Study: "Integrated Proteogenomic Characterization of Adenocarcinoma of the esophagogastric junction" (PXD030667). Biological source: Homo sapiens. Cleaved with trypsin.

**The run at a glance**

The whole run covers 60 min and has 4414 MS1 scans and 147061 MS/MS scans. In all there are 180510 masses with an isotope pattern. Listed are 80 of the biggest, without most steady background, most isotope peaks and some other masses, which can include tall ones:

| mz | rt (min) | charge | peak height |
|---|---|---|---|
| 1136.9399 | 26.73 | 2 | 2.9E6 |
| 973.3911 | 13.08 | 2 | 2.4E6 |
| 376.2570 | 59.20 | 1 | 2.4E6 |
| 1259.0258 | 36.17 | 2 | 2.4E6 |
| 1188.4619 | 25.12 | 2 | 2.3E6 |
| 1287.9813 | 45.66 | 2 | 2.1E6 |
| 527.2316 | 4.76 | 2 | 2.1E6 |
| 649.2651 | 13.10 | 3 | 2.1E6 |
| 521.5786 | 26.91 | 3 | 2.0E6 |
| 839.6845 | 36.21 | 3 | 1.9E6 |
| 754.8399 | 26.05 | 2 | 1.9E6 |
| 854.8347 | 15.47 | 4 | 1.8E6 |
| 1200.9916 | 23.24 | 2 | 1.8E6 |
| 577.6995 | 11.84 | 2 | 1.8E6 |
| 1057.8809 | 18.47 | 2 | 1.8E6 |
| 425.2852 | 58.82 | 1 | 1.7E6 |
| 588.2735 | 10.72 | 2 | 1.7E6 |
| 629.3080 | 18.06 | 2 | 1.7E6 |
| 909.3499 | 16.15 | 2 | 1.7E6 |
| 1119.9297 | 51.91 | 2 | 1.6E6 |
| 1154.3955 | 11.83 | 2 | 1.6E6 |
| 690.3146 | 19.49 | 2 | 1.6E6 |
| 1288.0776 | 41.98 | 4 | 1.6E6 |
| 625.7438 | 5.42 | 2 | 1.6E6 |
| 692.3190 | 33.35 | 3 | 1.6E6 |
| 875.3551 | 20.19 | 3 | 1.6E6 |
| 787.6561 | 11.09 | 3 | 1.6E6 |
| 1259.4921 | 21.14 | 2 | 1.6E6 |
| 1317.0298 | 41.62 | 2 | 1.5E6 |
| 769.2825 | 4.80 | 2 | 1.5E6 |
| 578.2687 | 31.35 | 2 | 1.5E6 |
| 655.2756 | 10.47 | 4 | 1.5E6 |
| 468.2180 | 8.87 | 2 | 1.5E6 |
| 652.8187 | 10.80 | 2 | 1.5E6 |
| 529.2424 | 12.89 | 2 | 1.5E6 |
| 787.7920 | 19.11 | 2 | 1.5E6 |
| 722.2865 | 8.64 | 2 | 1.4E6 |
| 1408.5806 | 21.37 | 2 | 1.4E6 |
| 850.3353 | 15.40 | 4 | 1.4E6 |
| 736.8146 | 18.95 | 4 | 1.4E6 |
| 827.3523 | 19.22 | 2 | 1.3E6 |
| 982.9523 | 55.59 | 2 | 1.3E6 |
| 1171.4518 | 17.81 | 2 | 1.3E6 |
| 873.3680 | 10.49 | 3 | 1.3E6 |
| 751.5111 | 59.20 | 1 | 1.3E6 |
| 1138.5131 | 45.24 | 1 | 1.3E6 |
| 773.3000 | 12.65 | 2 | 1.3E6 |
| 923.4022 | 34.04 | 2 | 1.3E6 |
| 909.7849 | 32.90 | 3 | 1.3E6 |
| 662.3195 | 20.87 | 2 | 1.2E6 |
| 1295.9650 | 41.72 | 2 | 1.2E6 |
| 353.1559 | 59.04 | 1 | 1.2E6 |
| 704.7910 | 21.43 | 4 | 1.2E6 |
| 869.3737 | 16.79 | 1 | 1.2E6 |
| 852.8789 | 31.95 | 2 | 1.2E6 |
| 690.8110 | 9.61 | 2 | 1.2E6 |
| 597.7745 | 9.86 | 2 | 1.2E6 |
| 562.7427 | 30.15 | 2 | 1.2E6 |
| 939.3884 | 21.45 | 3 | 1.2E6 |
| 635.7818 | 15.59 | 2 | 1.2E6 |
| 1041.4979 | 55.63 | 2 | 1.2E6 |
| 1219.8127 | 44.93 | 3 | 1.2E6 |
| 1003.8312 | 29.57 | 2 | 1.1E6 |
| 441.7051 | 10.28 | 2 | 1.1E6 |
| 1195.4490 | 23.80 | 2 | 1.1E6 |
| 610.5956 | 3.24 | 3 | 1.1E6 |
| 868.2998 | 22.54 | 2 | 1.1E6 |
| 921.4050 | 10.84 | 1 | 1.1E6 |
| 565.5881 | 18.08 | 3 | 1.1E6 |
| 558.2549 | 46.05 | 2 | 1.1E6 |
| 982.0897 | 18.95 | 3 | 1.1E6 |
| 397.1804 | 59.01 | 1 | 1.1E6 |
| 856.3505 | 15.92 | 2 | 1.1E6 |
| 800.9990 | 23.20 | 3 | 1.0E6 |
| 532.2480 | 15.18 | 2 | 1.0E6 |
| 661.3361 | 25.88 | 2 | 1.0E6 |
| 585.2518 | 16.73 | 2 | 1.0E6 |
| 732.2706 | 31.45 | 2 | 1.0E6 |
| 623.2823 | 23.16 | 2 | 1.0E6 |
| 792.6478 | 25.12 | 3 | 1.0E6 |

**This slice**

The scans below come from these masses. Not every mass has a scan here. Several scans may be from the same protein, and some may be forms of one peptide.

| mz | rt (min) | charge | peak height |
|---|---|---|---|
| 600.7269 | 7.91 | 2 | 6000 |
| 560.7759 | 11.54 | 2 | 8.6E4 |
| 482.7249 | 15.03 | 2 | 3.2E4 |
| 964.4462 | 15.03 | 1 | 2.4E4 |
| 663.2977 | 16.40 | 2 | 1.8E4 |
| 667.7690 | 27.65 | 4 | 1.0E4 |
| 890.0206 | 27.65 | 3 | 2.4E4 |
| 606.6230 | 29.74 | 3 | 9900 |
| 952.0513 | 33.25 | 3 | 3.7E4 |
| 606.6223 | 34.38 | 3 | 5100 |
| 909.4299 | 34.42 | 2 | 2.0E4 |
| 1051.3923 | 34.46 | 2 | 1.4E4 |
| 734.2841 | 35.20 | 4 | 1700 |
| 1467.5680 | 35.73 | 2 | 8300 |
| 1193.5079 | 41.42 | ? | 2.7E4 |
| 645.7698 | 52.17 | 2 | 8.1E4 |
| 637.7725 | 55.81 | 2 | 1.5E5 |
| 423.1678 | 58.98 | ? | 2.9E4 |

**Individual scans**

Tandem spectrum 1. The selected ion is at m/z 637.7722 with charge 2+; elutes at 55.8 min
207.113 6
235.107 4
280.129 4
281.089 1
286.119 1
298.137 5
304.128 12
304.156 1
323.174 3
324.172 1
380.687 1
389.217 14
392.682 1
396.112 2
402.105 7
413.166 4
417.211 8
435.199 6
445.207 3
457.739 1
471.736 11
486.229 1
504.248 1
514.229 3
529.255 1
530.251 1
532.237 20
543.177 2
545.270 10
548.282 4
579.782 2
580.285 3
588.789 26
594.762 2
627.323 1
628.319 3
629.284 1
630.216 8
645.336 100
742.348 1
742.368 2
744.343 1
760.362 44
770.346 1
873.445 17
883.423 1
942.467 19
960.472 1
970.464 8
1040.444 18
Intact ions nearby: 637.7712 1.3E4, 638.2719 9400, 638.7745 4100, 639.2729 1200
Peak identities:
304.156,y2
435.199,y3
548.282,y4
645.336,y5
323.174,y5 2+
760.362,y6
380.687,y6 2+
873.445,y7
1040.444,y8
235.107,b2
402.105,b3
630.216,b5
627.323,y5-H2O
628.319,y5-NH3
742.348,y6-H2O
942.467,y8-H3PO4
471.736,y8-H3PO4 2+
545.270,y9-H3PO4 2+
304.128,b3-H3PO4
417.211,b4-H3PO4
532.237,b5-H3PO4
629.284,b6-H3PO4
742.368,b7-H3PO4
207.113,a2
588.789,parent-H3PO4 2+
281.089,int. S(ph)L
396.112,int. S(ph)LD
Ranking: {"SFS(ph)LDPLMER": "near certain"}
From: Tensin-2 (TNS2, Q63HR2)

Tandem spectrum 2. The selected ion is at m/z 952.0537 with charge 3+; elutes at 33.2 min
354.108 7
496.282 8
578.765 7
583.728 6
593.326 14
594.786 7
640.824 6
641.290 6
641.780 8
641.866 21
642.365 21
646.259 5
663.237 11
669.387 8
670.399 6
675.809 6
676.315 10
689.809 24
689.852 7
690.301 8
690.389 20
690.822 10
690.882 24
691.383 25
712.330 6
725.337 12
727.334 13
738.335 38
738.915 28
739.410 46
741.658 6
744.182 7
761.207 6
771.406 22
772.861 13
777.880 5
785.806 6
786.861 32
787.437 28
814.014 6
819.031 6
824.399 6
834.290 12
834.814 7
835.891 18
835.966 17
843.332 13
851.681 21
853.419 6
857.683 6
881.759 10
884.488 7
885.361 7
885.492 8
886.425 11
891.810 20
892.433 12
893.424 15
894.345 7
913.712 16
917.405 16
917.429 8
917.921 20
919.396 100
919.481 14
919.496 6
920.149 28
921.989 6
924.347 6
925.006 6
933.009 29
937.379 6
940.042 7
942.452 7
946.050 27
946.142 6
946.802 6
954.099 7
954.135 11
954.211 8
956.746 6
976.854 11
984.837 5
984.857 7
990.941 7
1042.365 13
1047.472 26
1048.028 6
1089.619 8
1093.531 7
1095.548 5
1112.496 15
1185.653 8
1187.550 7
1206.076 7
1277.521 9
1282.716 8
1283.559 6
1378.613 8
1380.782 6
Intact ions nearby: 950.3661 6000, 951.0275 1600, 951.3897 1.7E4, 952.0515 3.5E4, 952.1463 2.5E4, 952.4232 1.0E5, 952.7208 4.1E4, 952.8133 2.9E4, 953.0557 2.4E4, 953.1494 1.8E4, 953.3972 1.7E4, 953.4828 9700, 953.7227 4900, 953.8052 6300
Peak identities:
771.406,y7
886.425,y8
1187.550,y11
727.334,y13 2+
1047.472,y18 2+
851.681,y21 3+
761.207,b5
834.290,b12 2+
891.810,b13 2+
984.857,b15 2+
1042.365,b16 2+
786.861,y14-H2O 2+
663.237,b5-H3PO4
924.347,b7-H3PO4
919.396,parent-H3PO4 3+
946.050,parent-H2O 3+
Ranking: {"WDS(ph)YENFNQHHEDSVDGSLTHTR": "likely", "WDSY(ph)ENFNQHHEDSVDGSLTHTR": "long shot"}
The site of the modification is ambiguous.
From: Tensin-2 (TNS2, Q63HR2)

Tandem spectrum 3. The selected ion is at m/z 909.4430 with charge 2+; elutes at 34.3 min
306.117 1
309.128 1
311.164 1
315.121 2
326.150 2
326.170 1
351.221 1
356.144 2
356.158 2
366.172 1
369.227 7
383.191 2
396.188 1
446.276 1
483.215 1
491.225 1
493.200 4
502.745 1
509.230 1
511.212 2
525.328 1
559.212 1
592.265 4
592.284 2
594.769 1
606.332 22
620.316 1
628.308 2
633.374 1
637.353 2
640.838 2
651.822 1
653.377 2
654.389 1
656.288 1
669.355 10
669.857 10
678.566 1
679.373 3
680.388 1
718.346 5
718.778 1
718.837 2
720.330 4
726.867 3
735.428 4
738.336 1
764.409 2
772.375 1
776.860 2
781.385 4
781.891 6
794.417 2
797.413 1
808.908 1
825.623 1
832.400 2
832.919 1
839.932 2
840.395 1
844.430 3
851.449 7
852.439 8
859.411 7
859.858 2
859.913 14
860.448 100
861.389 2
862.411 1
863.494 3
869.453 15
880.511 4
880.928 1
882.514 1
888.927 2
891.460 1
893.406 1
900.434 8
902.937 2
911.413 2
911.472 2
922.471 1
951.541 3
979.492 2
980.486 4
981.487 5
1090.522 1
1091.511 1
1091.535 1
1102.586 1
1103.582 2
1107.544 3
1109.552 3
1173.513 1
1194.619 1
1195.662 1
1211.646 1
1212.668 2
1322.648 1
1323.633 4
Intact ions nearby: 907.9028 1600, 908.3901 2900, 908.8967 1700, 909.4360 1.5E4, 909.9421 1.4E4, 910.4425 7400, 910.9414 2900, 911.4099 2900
Peak identities:
369.227,y3
525.328,y4
653.377,y5
880.511,y7
951.541,y8
1211.646,y10
606.332,y10 2+
718.346,y12 2+
832.400,y14 2+
880.928,y15 2+
383.191,b4
735.428,y6-NH3
863.494,y7-NH3
1194.619,y10-NH3
640.838,y11-H3PO4 2+
669.355,y12-H3PO4 2+
726.867,y13-H3PO4 2+
509.230,b6-H3PO4
840.395,b9-H3PO4
860.448,parent-H3PO4 2+
900.434,parent-H2O 2+
326.170,int. PLD
669.857,y12-H3PO4 2+ isotope
Ranking: {"GPLDGS(ph)PYAQVQRPPR": "near certain"}
From: Tensin-2 (TNS2, Q63HR2)

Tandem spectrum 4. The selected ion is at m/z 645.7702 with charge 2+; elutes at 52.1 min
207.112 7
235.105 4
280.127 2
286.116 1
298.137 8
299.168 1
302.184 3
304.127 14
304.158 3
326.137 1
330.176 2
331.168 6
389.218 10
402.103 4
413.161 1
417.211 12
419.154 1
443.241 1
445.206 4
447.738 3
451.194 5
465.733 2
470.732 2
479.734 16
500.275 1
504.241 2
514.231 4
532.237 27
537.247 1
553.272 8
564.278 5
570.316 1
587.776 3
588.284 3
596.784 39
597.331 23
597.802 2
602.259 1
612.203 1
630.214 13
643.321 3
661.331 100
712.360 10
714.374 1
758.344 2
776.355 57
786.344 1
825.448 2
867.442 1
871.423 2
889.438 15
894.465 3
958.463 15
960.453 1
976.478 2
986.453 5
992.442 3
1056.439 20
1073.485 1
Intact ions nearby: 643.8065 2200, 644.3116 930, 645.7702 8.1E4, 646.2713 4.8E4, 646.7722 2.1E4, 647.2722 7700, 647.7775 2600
Relative to scan 1, this peptide measures about 16.00 Da heavier. Recurring here: scan 1's b2, b3, b5 and y2. Moved by the same mass, divided by the ion's charge: scan 1's y3 to 451.194, y4 to 564.278, y5 to 661.331, y5 2+ to 331.168, y6 to 776.355.
Peak identities:
304.158,y2
451.194,y3
564.278,y4
661.331,y5
331.168,y5 2+
776.355,y6
889.438,y7
1056.439,y8
602.259,y9 2+
235.105,b2
402.103,b3
630.214,b5
597.331,y5-CH4SO
643.321,y5-H2O
299.168,y5-CH4SO 2+
712.360,y6-CH4SO
758.344,y6-H2O
871.423,y7-H2O
958.463,y8-H3PO4
992.442,y8-CH4SO
479.734,y8-H3PO4 2+
553.272,y9-H3PO4 2+
304.127,b3-H3PO4
417.211,b4-H3PO4
532.237,b5-H3PO4
612.203,b5-H2O
207.112,a2
596.784,parent-H3PO4 2+
Ranking: {"SFS(ph)LDPLM(ox)ER": "near certain"}
From: Tensin-2 (TNS2, Q63HR2)

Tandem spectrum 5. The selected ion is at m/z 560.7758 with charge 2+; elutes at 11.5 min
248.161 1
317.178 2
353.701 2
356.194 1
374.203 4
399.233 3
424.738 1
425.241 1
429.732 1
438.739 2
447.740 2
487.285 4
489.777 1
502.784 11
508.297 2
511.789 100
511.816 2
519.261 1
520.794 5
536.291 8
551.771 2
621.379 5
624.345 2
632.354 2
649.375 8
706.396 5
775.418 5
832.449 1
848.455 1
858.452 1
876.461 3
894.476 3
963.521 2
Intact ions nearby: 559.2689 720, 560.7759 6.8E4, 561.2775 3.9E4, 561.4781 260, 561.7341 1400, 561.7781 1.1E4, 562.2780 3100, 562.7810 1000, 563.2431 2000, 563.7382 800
Peak identities:
248.161,y2
399.233,b3
536.291,b4
649.375,b5
706.396,b6
353.701,b6 2+
317.178,y3-H3PO4
374.203,y4-H3PO4
487.285,y5-H3PO4
624.345,y6-H3PO4
519.261,b4-NH3
632.354,b5-NH3
775.418,b7-H3PO4
876.461,b8-H3PO4
438.739,b8-H3PO4 2+
508.297,a4
621.379,a5
511.789,parent-H3PO4 2+
551.771,parent-H2O 2+
Ranking: {"RIEHLGS(ph)TK": "very likely"}
From: Tensin-2 (TNS2, Q63HR2)

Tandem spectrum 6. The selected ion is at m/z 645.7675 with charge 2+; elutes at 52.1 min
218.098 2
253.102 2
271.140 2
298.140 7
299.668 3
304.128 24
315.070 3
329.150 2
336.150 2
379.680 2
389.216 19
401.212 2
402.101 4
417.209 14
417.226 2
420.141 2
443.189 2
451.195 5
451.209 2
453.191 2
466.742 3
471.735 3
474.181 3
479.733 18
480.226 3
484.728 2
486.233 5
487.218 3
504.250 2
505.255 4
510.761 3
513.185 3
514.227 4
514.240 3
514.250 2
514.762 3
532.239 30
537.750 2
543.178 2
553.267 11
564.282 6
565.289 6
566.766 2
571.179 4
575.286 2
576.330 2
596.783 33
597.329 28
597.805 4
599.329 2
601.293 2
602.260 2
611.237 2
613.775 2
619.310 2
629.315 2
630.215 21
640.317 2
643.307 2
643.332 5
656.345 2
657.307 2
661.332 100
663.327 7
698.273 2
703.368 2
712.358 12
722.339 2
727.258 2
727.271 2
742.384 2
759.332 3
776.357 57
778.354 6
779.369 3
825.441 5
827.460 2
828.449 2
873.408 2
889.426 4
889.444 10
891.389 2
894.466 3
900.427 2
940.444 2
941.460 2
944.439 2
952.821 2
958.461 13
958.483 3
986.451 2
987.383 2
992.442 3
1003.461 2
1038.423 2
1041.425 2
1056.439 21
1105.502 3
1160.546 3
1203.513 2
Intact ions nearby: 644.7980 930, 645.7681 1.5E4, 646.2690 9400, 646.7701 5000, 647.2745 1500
The same precursor as scan 4 and at about the same time. Shared peaks include scan 4's b5, y3, y4, y5, y6, y7, y8 and y9 2+.
Peak identities:
451.195,y3
564.282,y4
661.332,y5
776.357,y6
889.444,y7
1056.439,y8
1203.513,y9
602.260,y9 2+
402.101,b3
630.215,b5
727.271,b6
987.383,b8
643.332,y5-H2O
712.358,y6-CH4SO
759.332,y6-NH3
379.680,y6-H2O 2+
825.441,y7-CH4SO
958.461,y8-H3PO4
992.442,y8-CH4SO
1038.423,y8-H2O
479.733,y8-H3PO4 2+
553.267,y9-H3PO4 2+
304.128,b3-H3PO4
417.209,b4-H3PO4
532.239,b5-H3PO4
742.384,b7-H3PO4
596.783,parent-H3PO4 2+
613.775,parent-CH4SO 2+
487.218,int. PLM(ox)E
Ranking: {"SFS(ph)LDPLM(ox)ER": "near certain"}
From: Tensin-2 (TNS2, Q63HR2)

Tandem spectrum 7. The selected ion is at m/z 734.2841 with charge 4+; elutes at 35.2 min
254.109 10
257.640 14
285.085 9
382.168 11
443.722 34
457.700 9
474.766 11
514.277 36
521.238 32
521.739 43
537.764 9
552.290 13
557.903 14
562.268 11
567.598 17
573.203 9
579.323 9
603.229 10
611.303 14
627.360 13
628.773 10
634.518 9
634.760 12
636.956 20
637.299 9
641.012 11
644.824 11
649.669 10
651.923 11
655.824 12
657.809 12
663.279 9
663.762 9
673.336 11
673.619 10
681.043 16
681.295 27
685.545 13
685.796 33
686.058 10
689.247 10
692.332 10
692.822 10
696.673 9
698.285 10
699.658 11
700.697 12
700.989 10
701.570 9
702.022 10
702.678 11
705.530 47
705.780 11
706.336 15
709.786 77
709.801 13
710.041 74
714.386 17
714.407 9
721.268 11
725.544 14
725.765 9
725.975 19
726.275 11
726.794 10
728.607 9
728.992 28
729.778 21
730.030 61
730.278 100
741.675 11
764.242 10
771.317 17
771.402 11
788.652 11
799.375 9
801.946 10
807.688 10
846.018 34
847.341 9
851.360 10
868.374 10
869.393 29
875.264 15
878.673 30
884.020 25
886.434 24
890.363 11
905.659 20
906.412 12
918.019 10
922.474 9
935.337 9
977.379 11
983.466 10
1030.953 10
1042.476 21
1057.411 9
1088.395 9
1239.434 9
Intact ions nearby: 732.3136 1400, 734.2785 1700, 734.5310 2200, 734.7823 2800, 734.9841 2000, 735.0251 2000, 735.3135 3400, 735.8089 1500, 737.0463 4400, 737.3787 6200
Peak identities:
514.277,y4
257.640,y4 2+
627.360,y5
714.386,y6
771.402,y7
886.434,y8
443.722,y8 2+
875.264,b6
709.786,parent-H3PO4 4+
729.778,parent-H2O 4+
730.030,parent-NH3 4+
710.041,parent-H3PO4 4+ isotope
730.278,parent-NH3 4+ isotope
Ranking: {"WDS(ph)YENFNQHHEDS(ph)VDGSLTHTR": "toss-up", "WDSY(ph)ENFNQHHEDS(ph)VDGSLTHTR": "long shot", "WDS(ph)Y(ph)ENFNQHHEDSVDGSLTHTR": "long shot"}
The site of the modification is ambiguous.
From: Tensin-2 (TNS2, Q63HR2)

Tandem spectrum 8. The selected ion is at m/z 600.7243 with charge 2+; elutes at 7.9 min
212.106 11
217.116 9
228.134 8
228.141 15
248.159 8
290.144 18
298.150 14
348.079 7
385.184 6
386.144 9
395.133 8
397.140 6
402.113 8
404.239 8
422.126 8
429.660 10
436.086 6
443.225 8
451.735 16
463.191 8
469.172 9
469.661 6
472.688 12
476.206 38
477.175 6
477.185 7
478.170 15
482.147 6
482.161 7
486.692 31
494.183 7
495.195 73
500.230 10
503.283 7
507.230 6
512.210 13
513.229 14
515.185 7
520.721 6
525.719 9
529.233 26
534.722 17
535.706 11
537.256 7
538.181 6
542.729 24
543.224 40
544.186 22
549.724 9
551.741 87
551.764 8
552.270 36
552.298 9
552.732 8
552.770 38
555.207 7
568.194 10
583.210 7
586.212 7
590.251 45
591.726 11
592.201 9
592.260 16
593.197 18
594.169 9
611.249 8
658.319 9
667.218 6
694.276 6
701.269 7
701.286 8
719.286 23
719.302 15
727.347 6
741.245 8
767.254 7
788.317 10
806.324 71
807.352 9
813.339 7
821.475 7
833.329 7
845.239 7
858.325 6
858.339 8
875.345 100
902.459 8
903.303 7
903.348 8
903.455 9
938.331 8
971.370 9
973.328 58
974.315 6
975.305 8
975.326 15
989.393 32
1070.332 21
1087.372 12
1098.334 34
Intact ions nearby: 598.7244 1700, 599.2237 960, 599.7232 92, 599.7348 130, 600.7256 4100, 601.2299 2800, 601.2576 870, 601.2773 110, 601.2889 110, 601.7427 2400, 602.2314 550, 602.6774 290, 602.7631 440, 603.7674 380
Peak identities:
290.144,y2
476.206,y4
590.251,y5
719.302,y6
806.324,y7
973.328,y8
1087.372,y9
544.186,y9 2+
228.134,b2
395.133,b3
482.161,b4
701.286,y6-H2O
788.317,y7-H2O
875.345,y8-H3PO4
478.170,y8-H2O 2+
989.393,y9-H3PO4
1070.332,y9-NH3
495.195,y9-H3PO4 2+
513.229,b5-H3PO4
593.197,b5-H2O
594.169,b5-NH3
813.339,b8-H3PO4
551.741,parent-H3PO4 2+
591.726,parent-H2O 2+
Ranking: {"LNS(ph)SENGEDR": "very likely"}
From: Arginine/serine-rich coiled-coil protein 2 (RSRC2, Q7L4I2)

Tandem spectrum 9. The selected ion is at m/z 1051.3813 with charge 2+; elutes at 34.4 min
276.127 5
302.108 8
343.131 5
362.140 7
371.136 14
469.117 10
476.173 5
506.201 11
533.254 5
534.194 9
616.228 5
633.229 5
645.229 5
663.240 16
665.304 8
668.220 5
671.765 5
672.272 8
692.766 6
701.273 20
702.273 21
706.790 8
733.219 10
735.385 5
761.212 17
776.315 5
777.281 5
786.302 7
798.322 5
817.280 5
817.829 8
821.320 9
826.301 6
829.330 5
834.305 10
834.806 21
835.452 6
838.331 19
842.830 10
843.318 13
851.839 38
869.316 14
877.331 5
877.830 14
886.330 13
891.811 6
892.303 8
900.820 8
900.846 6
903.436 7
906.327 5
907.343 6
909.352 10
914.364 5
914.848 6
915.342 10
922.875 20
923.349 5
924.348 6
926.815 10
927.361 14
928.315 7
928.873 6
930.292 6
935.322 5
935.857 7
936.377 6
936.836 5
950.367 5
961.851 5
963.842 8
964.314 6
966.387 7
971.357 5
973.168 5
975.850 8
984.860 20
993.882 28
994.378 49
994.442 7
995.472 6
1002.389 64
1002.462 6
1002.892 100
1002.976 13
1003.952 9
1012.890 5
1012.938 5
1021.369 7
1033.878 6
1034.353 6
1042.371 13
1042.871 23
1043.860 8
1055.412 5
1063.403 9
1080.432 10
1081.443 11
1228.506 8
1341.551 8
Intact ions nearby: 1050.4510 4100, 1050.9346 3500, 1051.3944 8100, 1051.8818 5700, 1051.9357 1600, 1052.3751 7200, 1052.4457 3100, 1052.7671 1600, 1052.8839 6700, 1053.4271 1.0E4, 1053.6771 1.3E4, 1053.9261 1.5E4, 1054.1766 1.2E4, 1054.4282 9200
Peak identities:
701.273,y6
838.331,y7
966.387,y8
1080.432,y9
1341.551,y11
900.820,y14 2+
302.108,b2
469.117,b3
761.212,b5
834.305,b12 2+
891.811,b13 2+
935.322,b14 2+
984.860,b15 2+
1063.403,y9-NH3
851.839,y14-H3PO4 2+
892.303,y14-NH3 2+
909.352,y15-H3PO4 2+
371.136,b3-H3PO4
534.194,b4-H3PO4
663.240,b5-H3PO4
777.281,b6-H3PO4
924.348,b7-H3PO4
842.830,b13-H3PO4 2+
886.330,b14-H3PO4 2+
926.815,b14-NH3 2+
935.857,b15-H3PO4 2+
975.850,b15-H2O 2+
733.219,a5
1002.389,parent-H3PO4 2+
1042.371,parent-H2O 2+
1042.871,parent-NH3 2+
1002.892,parent-H3PO4 2+ isotope
1081.443,y9 isotope
Ranking: {"WDS(ph)YENFNQHHEDSVD": "near certain"}
From: Tensin-2 (TNS2, Q63HR2)

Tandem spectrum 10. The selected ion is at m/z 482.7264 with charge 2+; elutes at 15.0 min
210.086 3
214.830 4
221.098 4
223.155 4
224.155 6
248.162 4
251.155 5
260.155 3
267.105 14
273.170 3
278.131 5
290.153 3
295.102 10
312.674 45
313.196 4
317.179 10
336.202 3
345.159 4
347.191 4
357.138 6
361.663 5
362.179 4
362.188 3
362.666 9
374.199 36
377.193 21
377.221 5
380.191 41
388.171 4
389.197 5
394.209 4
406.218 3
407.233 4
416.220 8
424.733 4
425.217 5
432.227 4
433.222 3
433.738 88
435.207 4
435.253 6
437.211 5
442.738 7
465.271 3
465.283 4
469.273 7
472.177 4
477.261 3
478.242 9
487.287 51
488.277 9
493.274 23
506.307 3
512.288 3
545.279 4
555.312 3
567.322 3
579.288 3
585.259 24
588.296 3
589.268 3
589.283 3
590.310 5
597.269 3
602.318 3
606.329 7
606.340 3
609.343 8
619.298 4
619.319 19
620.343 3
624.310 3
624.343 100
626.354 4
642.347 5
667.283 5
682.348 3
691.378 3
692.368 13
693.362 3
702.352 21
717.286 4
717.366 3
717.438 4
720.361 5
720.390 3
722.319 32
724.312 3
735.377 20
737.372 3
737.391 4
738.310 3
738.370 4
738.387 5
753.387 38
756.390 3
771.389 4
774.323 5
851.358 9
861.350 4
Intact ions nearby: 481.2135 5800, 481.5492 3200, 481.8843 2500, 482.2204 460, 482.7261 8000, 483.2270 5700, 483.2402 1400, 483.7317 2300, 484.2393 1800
Relative to scan 5, this peptide measures about 156.10 Da lighter. The peaks in common include scan 5's y2. Shifted by that mass: that scan's b4 to 380.191 (b3 here), b5 to 493.274 (b4 here).
Peak identities:
248.162,y2
472.177,y4
585.259,y5
722.319,y6
361.663,y6 2+
851.358,y7
380.191,b3
493.274,b4
717.286,b6
317.179,y3-H3PO4
374.199,y4-H3PO4
487.287,y5-H3PO4
624.343,y6-H3PO4
312.674,y6-H3PO4 2+
753.387,y7-H3PO4
377.193,y7-H3PO4 2+
362.179,b3-H2O
619.319,b6-H3PO4
720.361,b7-H3PO4
433.738,parent-H3PO4 2+
267.105,int. EH
437.211,int. EHLG
Ranking: {"IEHLGS(ph)TK": "very likely"}
From: Tensin-2 (TNS2, Q63HR2)

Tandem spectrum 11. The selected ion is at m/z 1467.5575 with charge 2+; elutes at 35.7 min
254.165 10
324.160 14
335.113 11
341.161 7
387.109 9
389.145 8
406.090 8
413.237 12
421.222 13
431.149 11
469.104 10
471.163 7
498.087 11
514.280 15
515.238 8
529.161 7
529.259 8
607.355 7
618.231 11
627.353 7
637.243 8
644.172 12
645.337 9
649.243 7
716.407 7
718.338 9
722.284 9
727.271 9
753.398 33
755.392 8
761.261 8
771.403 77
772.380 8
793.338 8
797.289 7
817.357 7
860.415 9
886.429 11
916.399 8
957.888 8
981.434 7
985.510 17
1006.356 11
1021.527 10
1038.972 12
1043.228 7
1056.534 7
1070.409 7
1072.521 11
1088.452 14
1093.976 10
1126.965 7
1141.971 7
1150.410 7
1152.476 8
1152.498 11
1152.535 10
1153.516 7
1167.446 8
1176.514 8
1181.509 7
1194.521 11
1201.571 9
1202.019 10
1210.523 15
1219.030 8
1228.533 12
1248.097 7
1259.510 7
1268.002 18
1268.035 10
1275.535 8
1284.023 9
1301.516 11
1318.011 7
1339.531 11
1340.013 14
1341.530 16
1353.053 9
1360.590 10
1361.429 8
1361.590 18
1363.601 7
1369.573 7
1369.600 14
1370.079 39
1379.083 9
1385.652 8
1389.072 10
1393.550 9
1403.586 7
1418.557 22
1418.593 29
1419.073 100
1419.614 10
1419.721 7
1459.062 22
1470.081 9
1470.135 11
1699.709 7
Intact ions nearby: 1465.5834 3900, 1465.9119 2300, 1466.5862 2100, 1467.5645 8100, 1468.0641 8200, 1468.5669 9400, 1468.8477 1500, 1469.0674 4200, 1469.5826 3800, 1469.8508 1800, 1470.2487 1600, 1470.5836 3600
Peak identities:
514.280,y4
627.353,y5
771.403,y7
886.429,y8
985.510,y9
1152.498,y10
389.145,b3
753.398,y7-H2O
718.338,y13-H3PO4 2+
981.434,y17-H3PO4 2+
1268.035,y21-H3PO4 2+
761.261,b11-NH3 2+
1418.557,parent-H3PO4 2+
1459.062,parent-NH3 2+
Ranking: {"WDSY(ph)ENFNQHHEDS(ph)VDGSLTHTR": "likely", "WDS(ph)YENFNQHHEDS(ph)VDGSLTHTR": "long shot"}
The site of the modification is ambiguous.
From: Tensin-2 (TNS2, Q63HR2)

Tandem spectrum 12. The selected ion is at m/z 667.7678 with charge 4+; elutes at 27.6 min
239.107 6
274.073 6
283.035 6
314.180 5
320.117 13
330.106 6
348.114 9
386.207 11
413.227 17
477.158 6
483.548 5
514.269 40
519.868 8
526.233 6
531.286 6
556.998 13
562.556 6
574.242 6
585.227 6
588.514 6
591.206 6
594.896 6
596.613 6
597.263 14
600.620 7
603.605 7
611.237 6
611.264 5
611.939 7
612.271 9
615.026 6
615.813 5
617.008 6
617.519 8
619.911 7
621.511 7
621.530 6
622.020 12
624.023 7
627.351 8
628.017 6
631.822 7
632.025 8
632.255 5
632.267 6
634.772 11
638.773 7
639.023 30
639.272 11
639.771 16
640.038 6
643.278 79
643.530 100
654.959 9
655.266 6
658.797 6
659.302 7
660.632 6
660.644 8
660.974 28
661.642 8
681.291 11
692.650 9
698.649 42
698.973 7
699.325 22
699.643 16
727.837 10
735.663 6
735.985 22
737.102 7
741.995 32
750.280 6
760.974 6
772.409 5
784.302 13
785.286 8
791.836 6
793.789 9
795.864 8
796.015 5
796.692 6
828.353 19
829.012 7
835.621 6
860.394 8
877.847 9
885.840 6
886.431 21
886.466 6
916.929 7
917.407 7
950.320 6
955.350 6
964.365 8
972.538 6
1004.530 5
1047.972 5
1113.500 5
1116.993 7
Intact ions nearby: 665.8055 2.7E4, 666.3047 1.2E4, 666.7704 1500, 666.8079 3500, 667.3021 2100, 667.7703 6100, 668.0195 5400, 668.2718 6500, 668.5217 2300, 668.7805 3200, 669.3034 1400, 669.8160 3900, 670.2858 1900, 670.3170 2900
Peak identities:
413.227,y3
514.269,y4
627.351,y5
314.180,y5 2+
386.207,y7 2+
886.431,y8
658.797,y12 2+
795.864,y14 2+
660.632,y17 3+
698.649,y18 3+
796.015,y20 3+
597.263,y20 4+
283.035,b2
348.114,b3-H3PO4
477.158,b4-H3PO4
591.206,b5-H3PO4
643.278,parent-H3PO4 4+
643.530,parent-H3PO4 4+ isotope
659.302,y12 2+ isotope
Ranking: {"DS(ph)YENFNQHHEDSVDGSLTHTR": "very likely", "DSYENFNQHHEDS(ph)VDGSLTHTR": "long shot"}
The site of the modification is ambiguous.
From: Tensin-2 (TNS2, Q63HR2)

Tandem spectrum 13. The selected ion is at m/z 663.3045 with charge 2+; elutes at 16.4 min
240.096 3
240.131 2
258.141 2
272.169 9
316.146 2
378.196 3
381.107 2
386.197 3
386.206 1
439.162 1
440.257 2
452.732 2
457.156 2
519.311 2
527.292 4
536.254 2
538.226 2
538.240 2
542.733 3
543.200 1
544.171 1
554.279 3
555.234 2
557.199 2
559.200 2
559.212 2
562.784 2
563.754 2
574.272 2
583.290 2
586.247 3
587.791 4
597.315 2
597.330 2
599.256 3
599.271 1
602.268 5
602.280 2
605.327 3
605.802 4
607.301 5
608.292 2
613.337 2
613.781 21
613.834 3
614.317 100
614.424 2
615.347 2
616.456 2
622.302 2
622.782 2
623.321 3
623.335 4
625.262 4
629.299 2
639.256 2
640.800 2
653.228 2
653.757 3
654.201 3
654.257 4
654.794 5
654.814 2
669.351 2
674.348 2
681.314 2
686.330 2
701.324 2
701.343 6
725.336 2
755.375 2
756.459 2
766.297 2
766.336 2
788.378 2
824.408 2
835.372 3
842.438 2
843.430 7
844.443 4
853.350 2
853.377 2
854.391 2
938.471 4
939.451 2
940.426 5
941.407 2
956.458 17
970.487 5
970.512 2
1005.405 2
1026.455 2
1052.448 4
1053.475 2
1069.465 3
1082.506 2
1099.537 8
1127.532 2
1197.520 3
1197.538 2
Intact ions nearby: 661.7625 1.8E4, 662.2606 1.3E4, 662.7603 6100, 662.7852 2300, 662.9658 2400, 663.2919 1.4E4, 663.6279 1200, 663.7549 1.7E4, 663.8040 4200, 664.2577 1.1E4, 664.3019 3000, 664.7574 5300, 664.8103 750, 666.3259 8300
Peak identities:
272.169,y2
439.162,y3
538.240,y4
625.262,y5
853.377,y7
940.426,y8
1197.520,y10
599.256,y10 2+
258.141,b2
386.206,b3
602.280,b5
701.343,b6
788.378,b7
440.257,y4-H3PO4
527.292,y5-H3PO4
835.372,y7-H2O
842.438,y8-H3PO4
970.487,y9-H3PO4
1099.537,y10-H3PO4
240.131,b2-H2O
956.458,b9-H3PO4
614.317,parent-H3PO4 2+
654.794,parent-NH3 2+
Ranking: {"KEQSEVSVS(ph)PR": "near certain"}
From: Arginine/serine-rich coiled-coil protein 2 (RSRC2, Q7L4I2)

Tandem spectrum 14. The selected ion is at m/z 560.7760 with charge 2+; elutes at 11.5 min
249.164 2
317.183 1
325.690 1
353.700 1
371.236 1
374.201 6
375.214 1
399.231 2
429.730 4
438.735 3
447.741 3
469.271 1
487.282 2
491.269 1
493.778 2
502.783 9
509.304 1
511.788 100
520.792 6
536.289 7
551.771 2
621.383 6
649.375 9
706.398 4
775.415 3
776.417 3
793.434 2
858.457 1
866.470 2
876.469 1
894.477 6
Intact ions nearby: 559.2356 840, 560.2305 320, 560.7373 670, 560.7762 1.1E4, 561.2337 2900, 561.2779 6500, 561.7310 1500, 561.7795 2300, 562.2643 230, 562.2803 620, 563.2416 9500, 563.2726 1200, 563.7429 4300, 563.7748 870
Same precursor as scan 5 and at about the same time. A modification may sit on another residue here, which would move the fragments between the two sites. Shared peaks include that scan's b3, b4, b5, b6 and b6 2+.
Peak identities:
399.231,b3
536.289,b4
649.375,b5
706.398,b6
353.700,b6 2+
793.434,b7
317.183,y3-H3PO4
374.201,y4-H3PO4
487.282,y5-H3PO4
866.470,y8-H3PO4
775.415,b7-H2O
776.417,b7-NH3
876.469,b8-H3PO4
438.735,b8-H3PO4 2+
371.236,a3
621.383,a5
511.788,parent-H3PO4 2+
551.771,parent-H2O 2+
Ranking: {"RIEHLGST(ph)K": "likely", "RIEHLGS(ph)TK": "long shot"}
The site of the modification is ambiguous.
From: Tensin-2 (TNS2, Q63HR2)

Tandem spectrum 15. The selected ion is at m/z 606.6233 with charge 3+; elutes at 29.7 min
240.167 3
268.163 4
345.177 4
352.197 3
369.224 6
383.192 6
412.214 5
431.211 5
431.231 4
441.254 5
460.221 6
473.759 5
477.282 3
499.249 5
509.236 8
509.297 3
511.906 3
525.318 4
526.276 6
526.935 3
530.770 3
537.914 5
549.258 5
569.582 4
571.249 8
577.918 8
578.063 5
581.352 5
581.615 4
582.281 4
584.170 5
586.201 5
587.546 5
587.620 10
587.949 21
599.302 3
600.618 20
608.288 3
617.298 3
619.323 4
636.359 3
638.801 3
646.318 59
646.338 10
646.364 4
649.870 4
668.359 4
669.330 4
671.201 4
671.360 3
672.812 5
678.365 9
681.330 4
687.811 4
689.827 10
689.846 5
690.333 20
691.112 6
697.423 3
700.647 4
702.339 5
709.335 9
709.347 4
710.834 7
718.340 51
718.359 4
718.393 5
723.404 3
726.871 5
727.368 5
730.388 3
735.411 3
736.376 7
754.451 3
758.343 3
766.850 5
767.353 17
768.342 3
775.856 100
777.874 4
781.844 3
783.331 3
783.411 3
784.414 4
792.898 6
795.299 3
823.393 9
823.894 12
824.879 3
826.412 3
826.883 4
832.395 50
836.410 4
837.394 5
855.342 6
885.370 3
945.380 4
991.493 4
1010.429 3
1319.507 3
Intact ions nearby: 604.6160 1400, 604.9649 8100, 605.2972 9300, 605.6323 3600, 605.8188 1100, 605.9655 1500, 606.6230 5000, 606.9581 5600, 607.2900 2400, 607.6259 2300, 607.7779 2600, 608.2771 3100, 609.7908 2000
The same neutral mass as scan 3, in a different charge state, but 5 min earlier. A modification may sit on another residue here, which would move the fragments between the two sites. Shared peaks include scan 3's b4, y3, y4, y12 2+ and y14 2+.
Peak identities:
369.224,y3
525.318,y4
646.318,y10 2+
689.827,y11 2+
718.340,y12 2+
775.856,y13 2+
832.395,y14 2+
587.620,y15 3+
268.163,b3
383.192,b4
352.197,y3-NH3
636.359,y5-NH3
735.411,y6-NH3
681.330,y11-NH3 2+
709.335,y12-H2O 2+
766.850,y13-H2O 2+
767.353,y13-NH3 2+
823.393,y14-H2O 2+
823.894,y14-NH3 2+
509.236,b6-H2O
240.167,a3
600.618,parent-H2O 3+
Ranking: {"GPLDGSPY(ph)AQVQRPPR": "very likely"}
From: Tensin-2 (TNS2, Q63HR2)

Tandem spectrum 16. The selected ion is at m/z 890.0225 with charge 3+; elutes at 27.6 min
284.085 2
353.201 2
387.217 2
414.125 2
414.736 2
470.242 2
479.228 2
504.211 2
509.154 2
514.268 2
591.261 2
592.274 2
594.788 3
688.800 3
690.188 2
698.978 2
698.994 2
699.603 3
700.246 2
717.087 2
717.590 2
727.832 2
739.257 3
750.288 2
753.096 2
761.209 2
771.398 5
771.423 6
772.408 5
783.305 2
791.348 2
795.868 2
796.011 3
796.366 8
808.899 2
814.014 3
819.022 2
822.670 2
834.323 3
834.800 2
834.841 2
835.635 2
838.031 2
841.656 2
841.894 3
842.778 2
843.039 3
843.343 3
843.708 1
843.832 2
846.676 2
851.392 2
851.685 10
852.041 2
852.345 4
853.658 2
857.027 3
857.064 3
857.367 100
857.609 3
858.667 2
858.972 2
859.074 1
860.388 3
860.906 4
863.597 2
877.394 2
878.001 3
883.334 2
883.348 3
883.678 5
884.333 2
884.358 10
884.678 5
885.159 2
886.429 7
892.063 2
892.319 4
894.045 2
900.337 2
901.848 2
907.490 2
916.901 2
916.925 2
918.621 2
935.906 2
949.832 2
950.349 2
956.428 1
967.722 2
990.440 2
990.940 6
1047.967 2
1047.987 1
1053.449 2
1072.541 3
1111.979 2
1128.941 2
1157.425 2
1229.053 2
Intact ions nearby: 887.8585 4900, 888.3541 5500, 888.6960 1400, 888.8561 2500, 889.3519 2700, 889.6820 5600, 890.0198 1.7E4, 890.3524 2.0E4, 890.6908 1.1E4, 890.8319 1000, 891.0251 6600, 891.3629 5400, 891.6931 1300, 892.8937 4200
Peak identities:
514.268,y4
771.423,y7
886.429,y8
1072.541,y10
795.868,y14 2+
916.925,y16 2+
990.440,y17 2+
1111.979,y19 2+
851.685,y21 3+
851.392,y15-NH3 2+
900.337,b15-H3PO4 2+
857.367,parent-H3PO4 3+
884.358,parent-NH3 3+
Ranking: {"DS(ph)YENFNQHHEDSVDGSLTHTR": "long shot", "DSY(ph)ENFNQHHEDSVDGSLTHTR": "long shot"}
The site of the modification is ambiguous.
From: Tensin-2 (TNS2, Q63HR2), if the peptide is right

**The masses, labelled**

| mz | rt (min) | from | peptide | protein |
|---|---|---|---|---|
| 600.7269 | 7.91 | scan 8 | LNS(ph)SENGEDR | RSRC2 |
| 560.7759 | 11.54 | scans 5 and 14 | RIEHLGS(ph)TK | TNS2 |
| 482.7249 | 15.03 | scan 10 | IEHLGS(ph)TK | TNS2 |
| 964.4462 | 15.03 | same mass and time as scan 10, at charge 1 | IEHLGS(ph)TK | TNS2 |
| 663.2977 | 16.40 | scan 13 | KEQSEVSVS(ph)PR | RSRC2 |
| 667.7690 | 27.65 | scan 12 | DS(ph)YENFNQHHEDSVDGSLTHTR (site uncertain) | TNS2 |
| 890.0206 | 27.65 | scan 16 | DS(ph)YENFNQHHEDSVDGSLTHTR (only a guess) | TNS2, if the peptide is right |
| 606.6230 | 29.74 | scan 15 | GPLDGSPY(ph)AQVQRPPR | TNS2 |
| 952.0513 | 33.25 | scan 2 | WDS(ph)YENFNQHHEDSVDGSLTHTR (site uncertain) | TNS2 |
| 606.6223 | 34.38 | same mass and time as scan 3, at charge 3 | GPLDGS(ph)PYAQVQRPPR | TNS2 |
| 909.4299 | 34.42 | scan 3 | GPLDGS(ph)PYAQVQRPPR | TNS2 |
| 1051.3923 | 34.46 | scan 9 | WDS(ph)YENFNQHHEDSVD | TNS2 |
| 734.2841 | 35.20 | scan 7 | WDS(ph)YENFNQHHEDS(ph)VDGSLTHTR (site uncertain) | TNS2 |
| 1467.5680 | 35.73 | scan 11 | WDSY(ph)ENFNQHHEDS(ph)VDGSLTHTR (site uncertain) | TNS2 |
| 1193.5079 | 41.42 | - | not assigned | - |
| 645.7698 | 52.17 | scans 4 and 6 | SFS(ph)LDPLM(ox)ER | TNS2 |
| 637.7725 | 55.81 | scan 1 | SFS(ph)LDPLMER | TNS2 |
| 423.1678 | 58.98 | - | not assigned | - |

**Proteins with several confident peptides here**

- Scans 1, 2, 3, 4, 5, 6, 7, 9, 10, 11, 12, 14 and 15: 7 peptides of Tensin-2 (TNS2, Q63HR2). These scans cover residues 96-104, 118-127 and 453-491 of its 1409 residues. Scan 16 may belong here too.
- Scans 8 and 13: 2 peptides of Arginine/serine-rich coiled-coil protein 2 (RSRC2, Q7L4I2). These scans cover residues 24-34 and 102-111 of its 434 residues.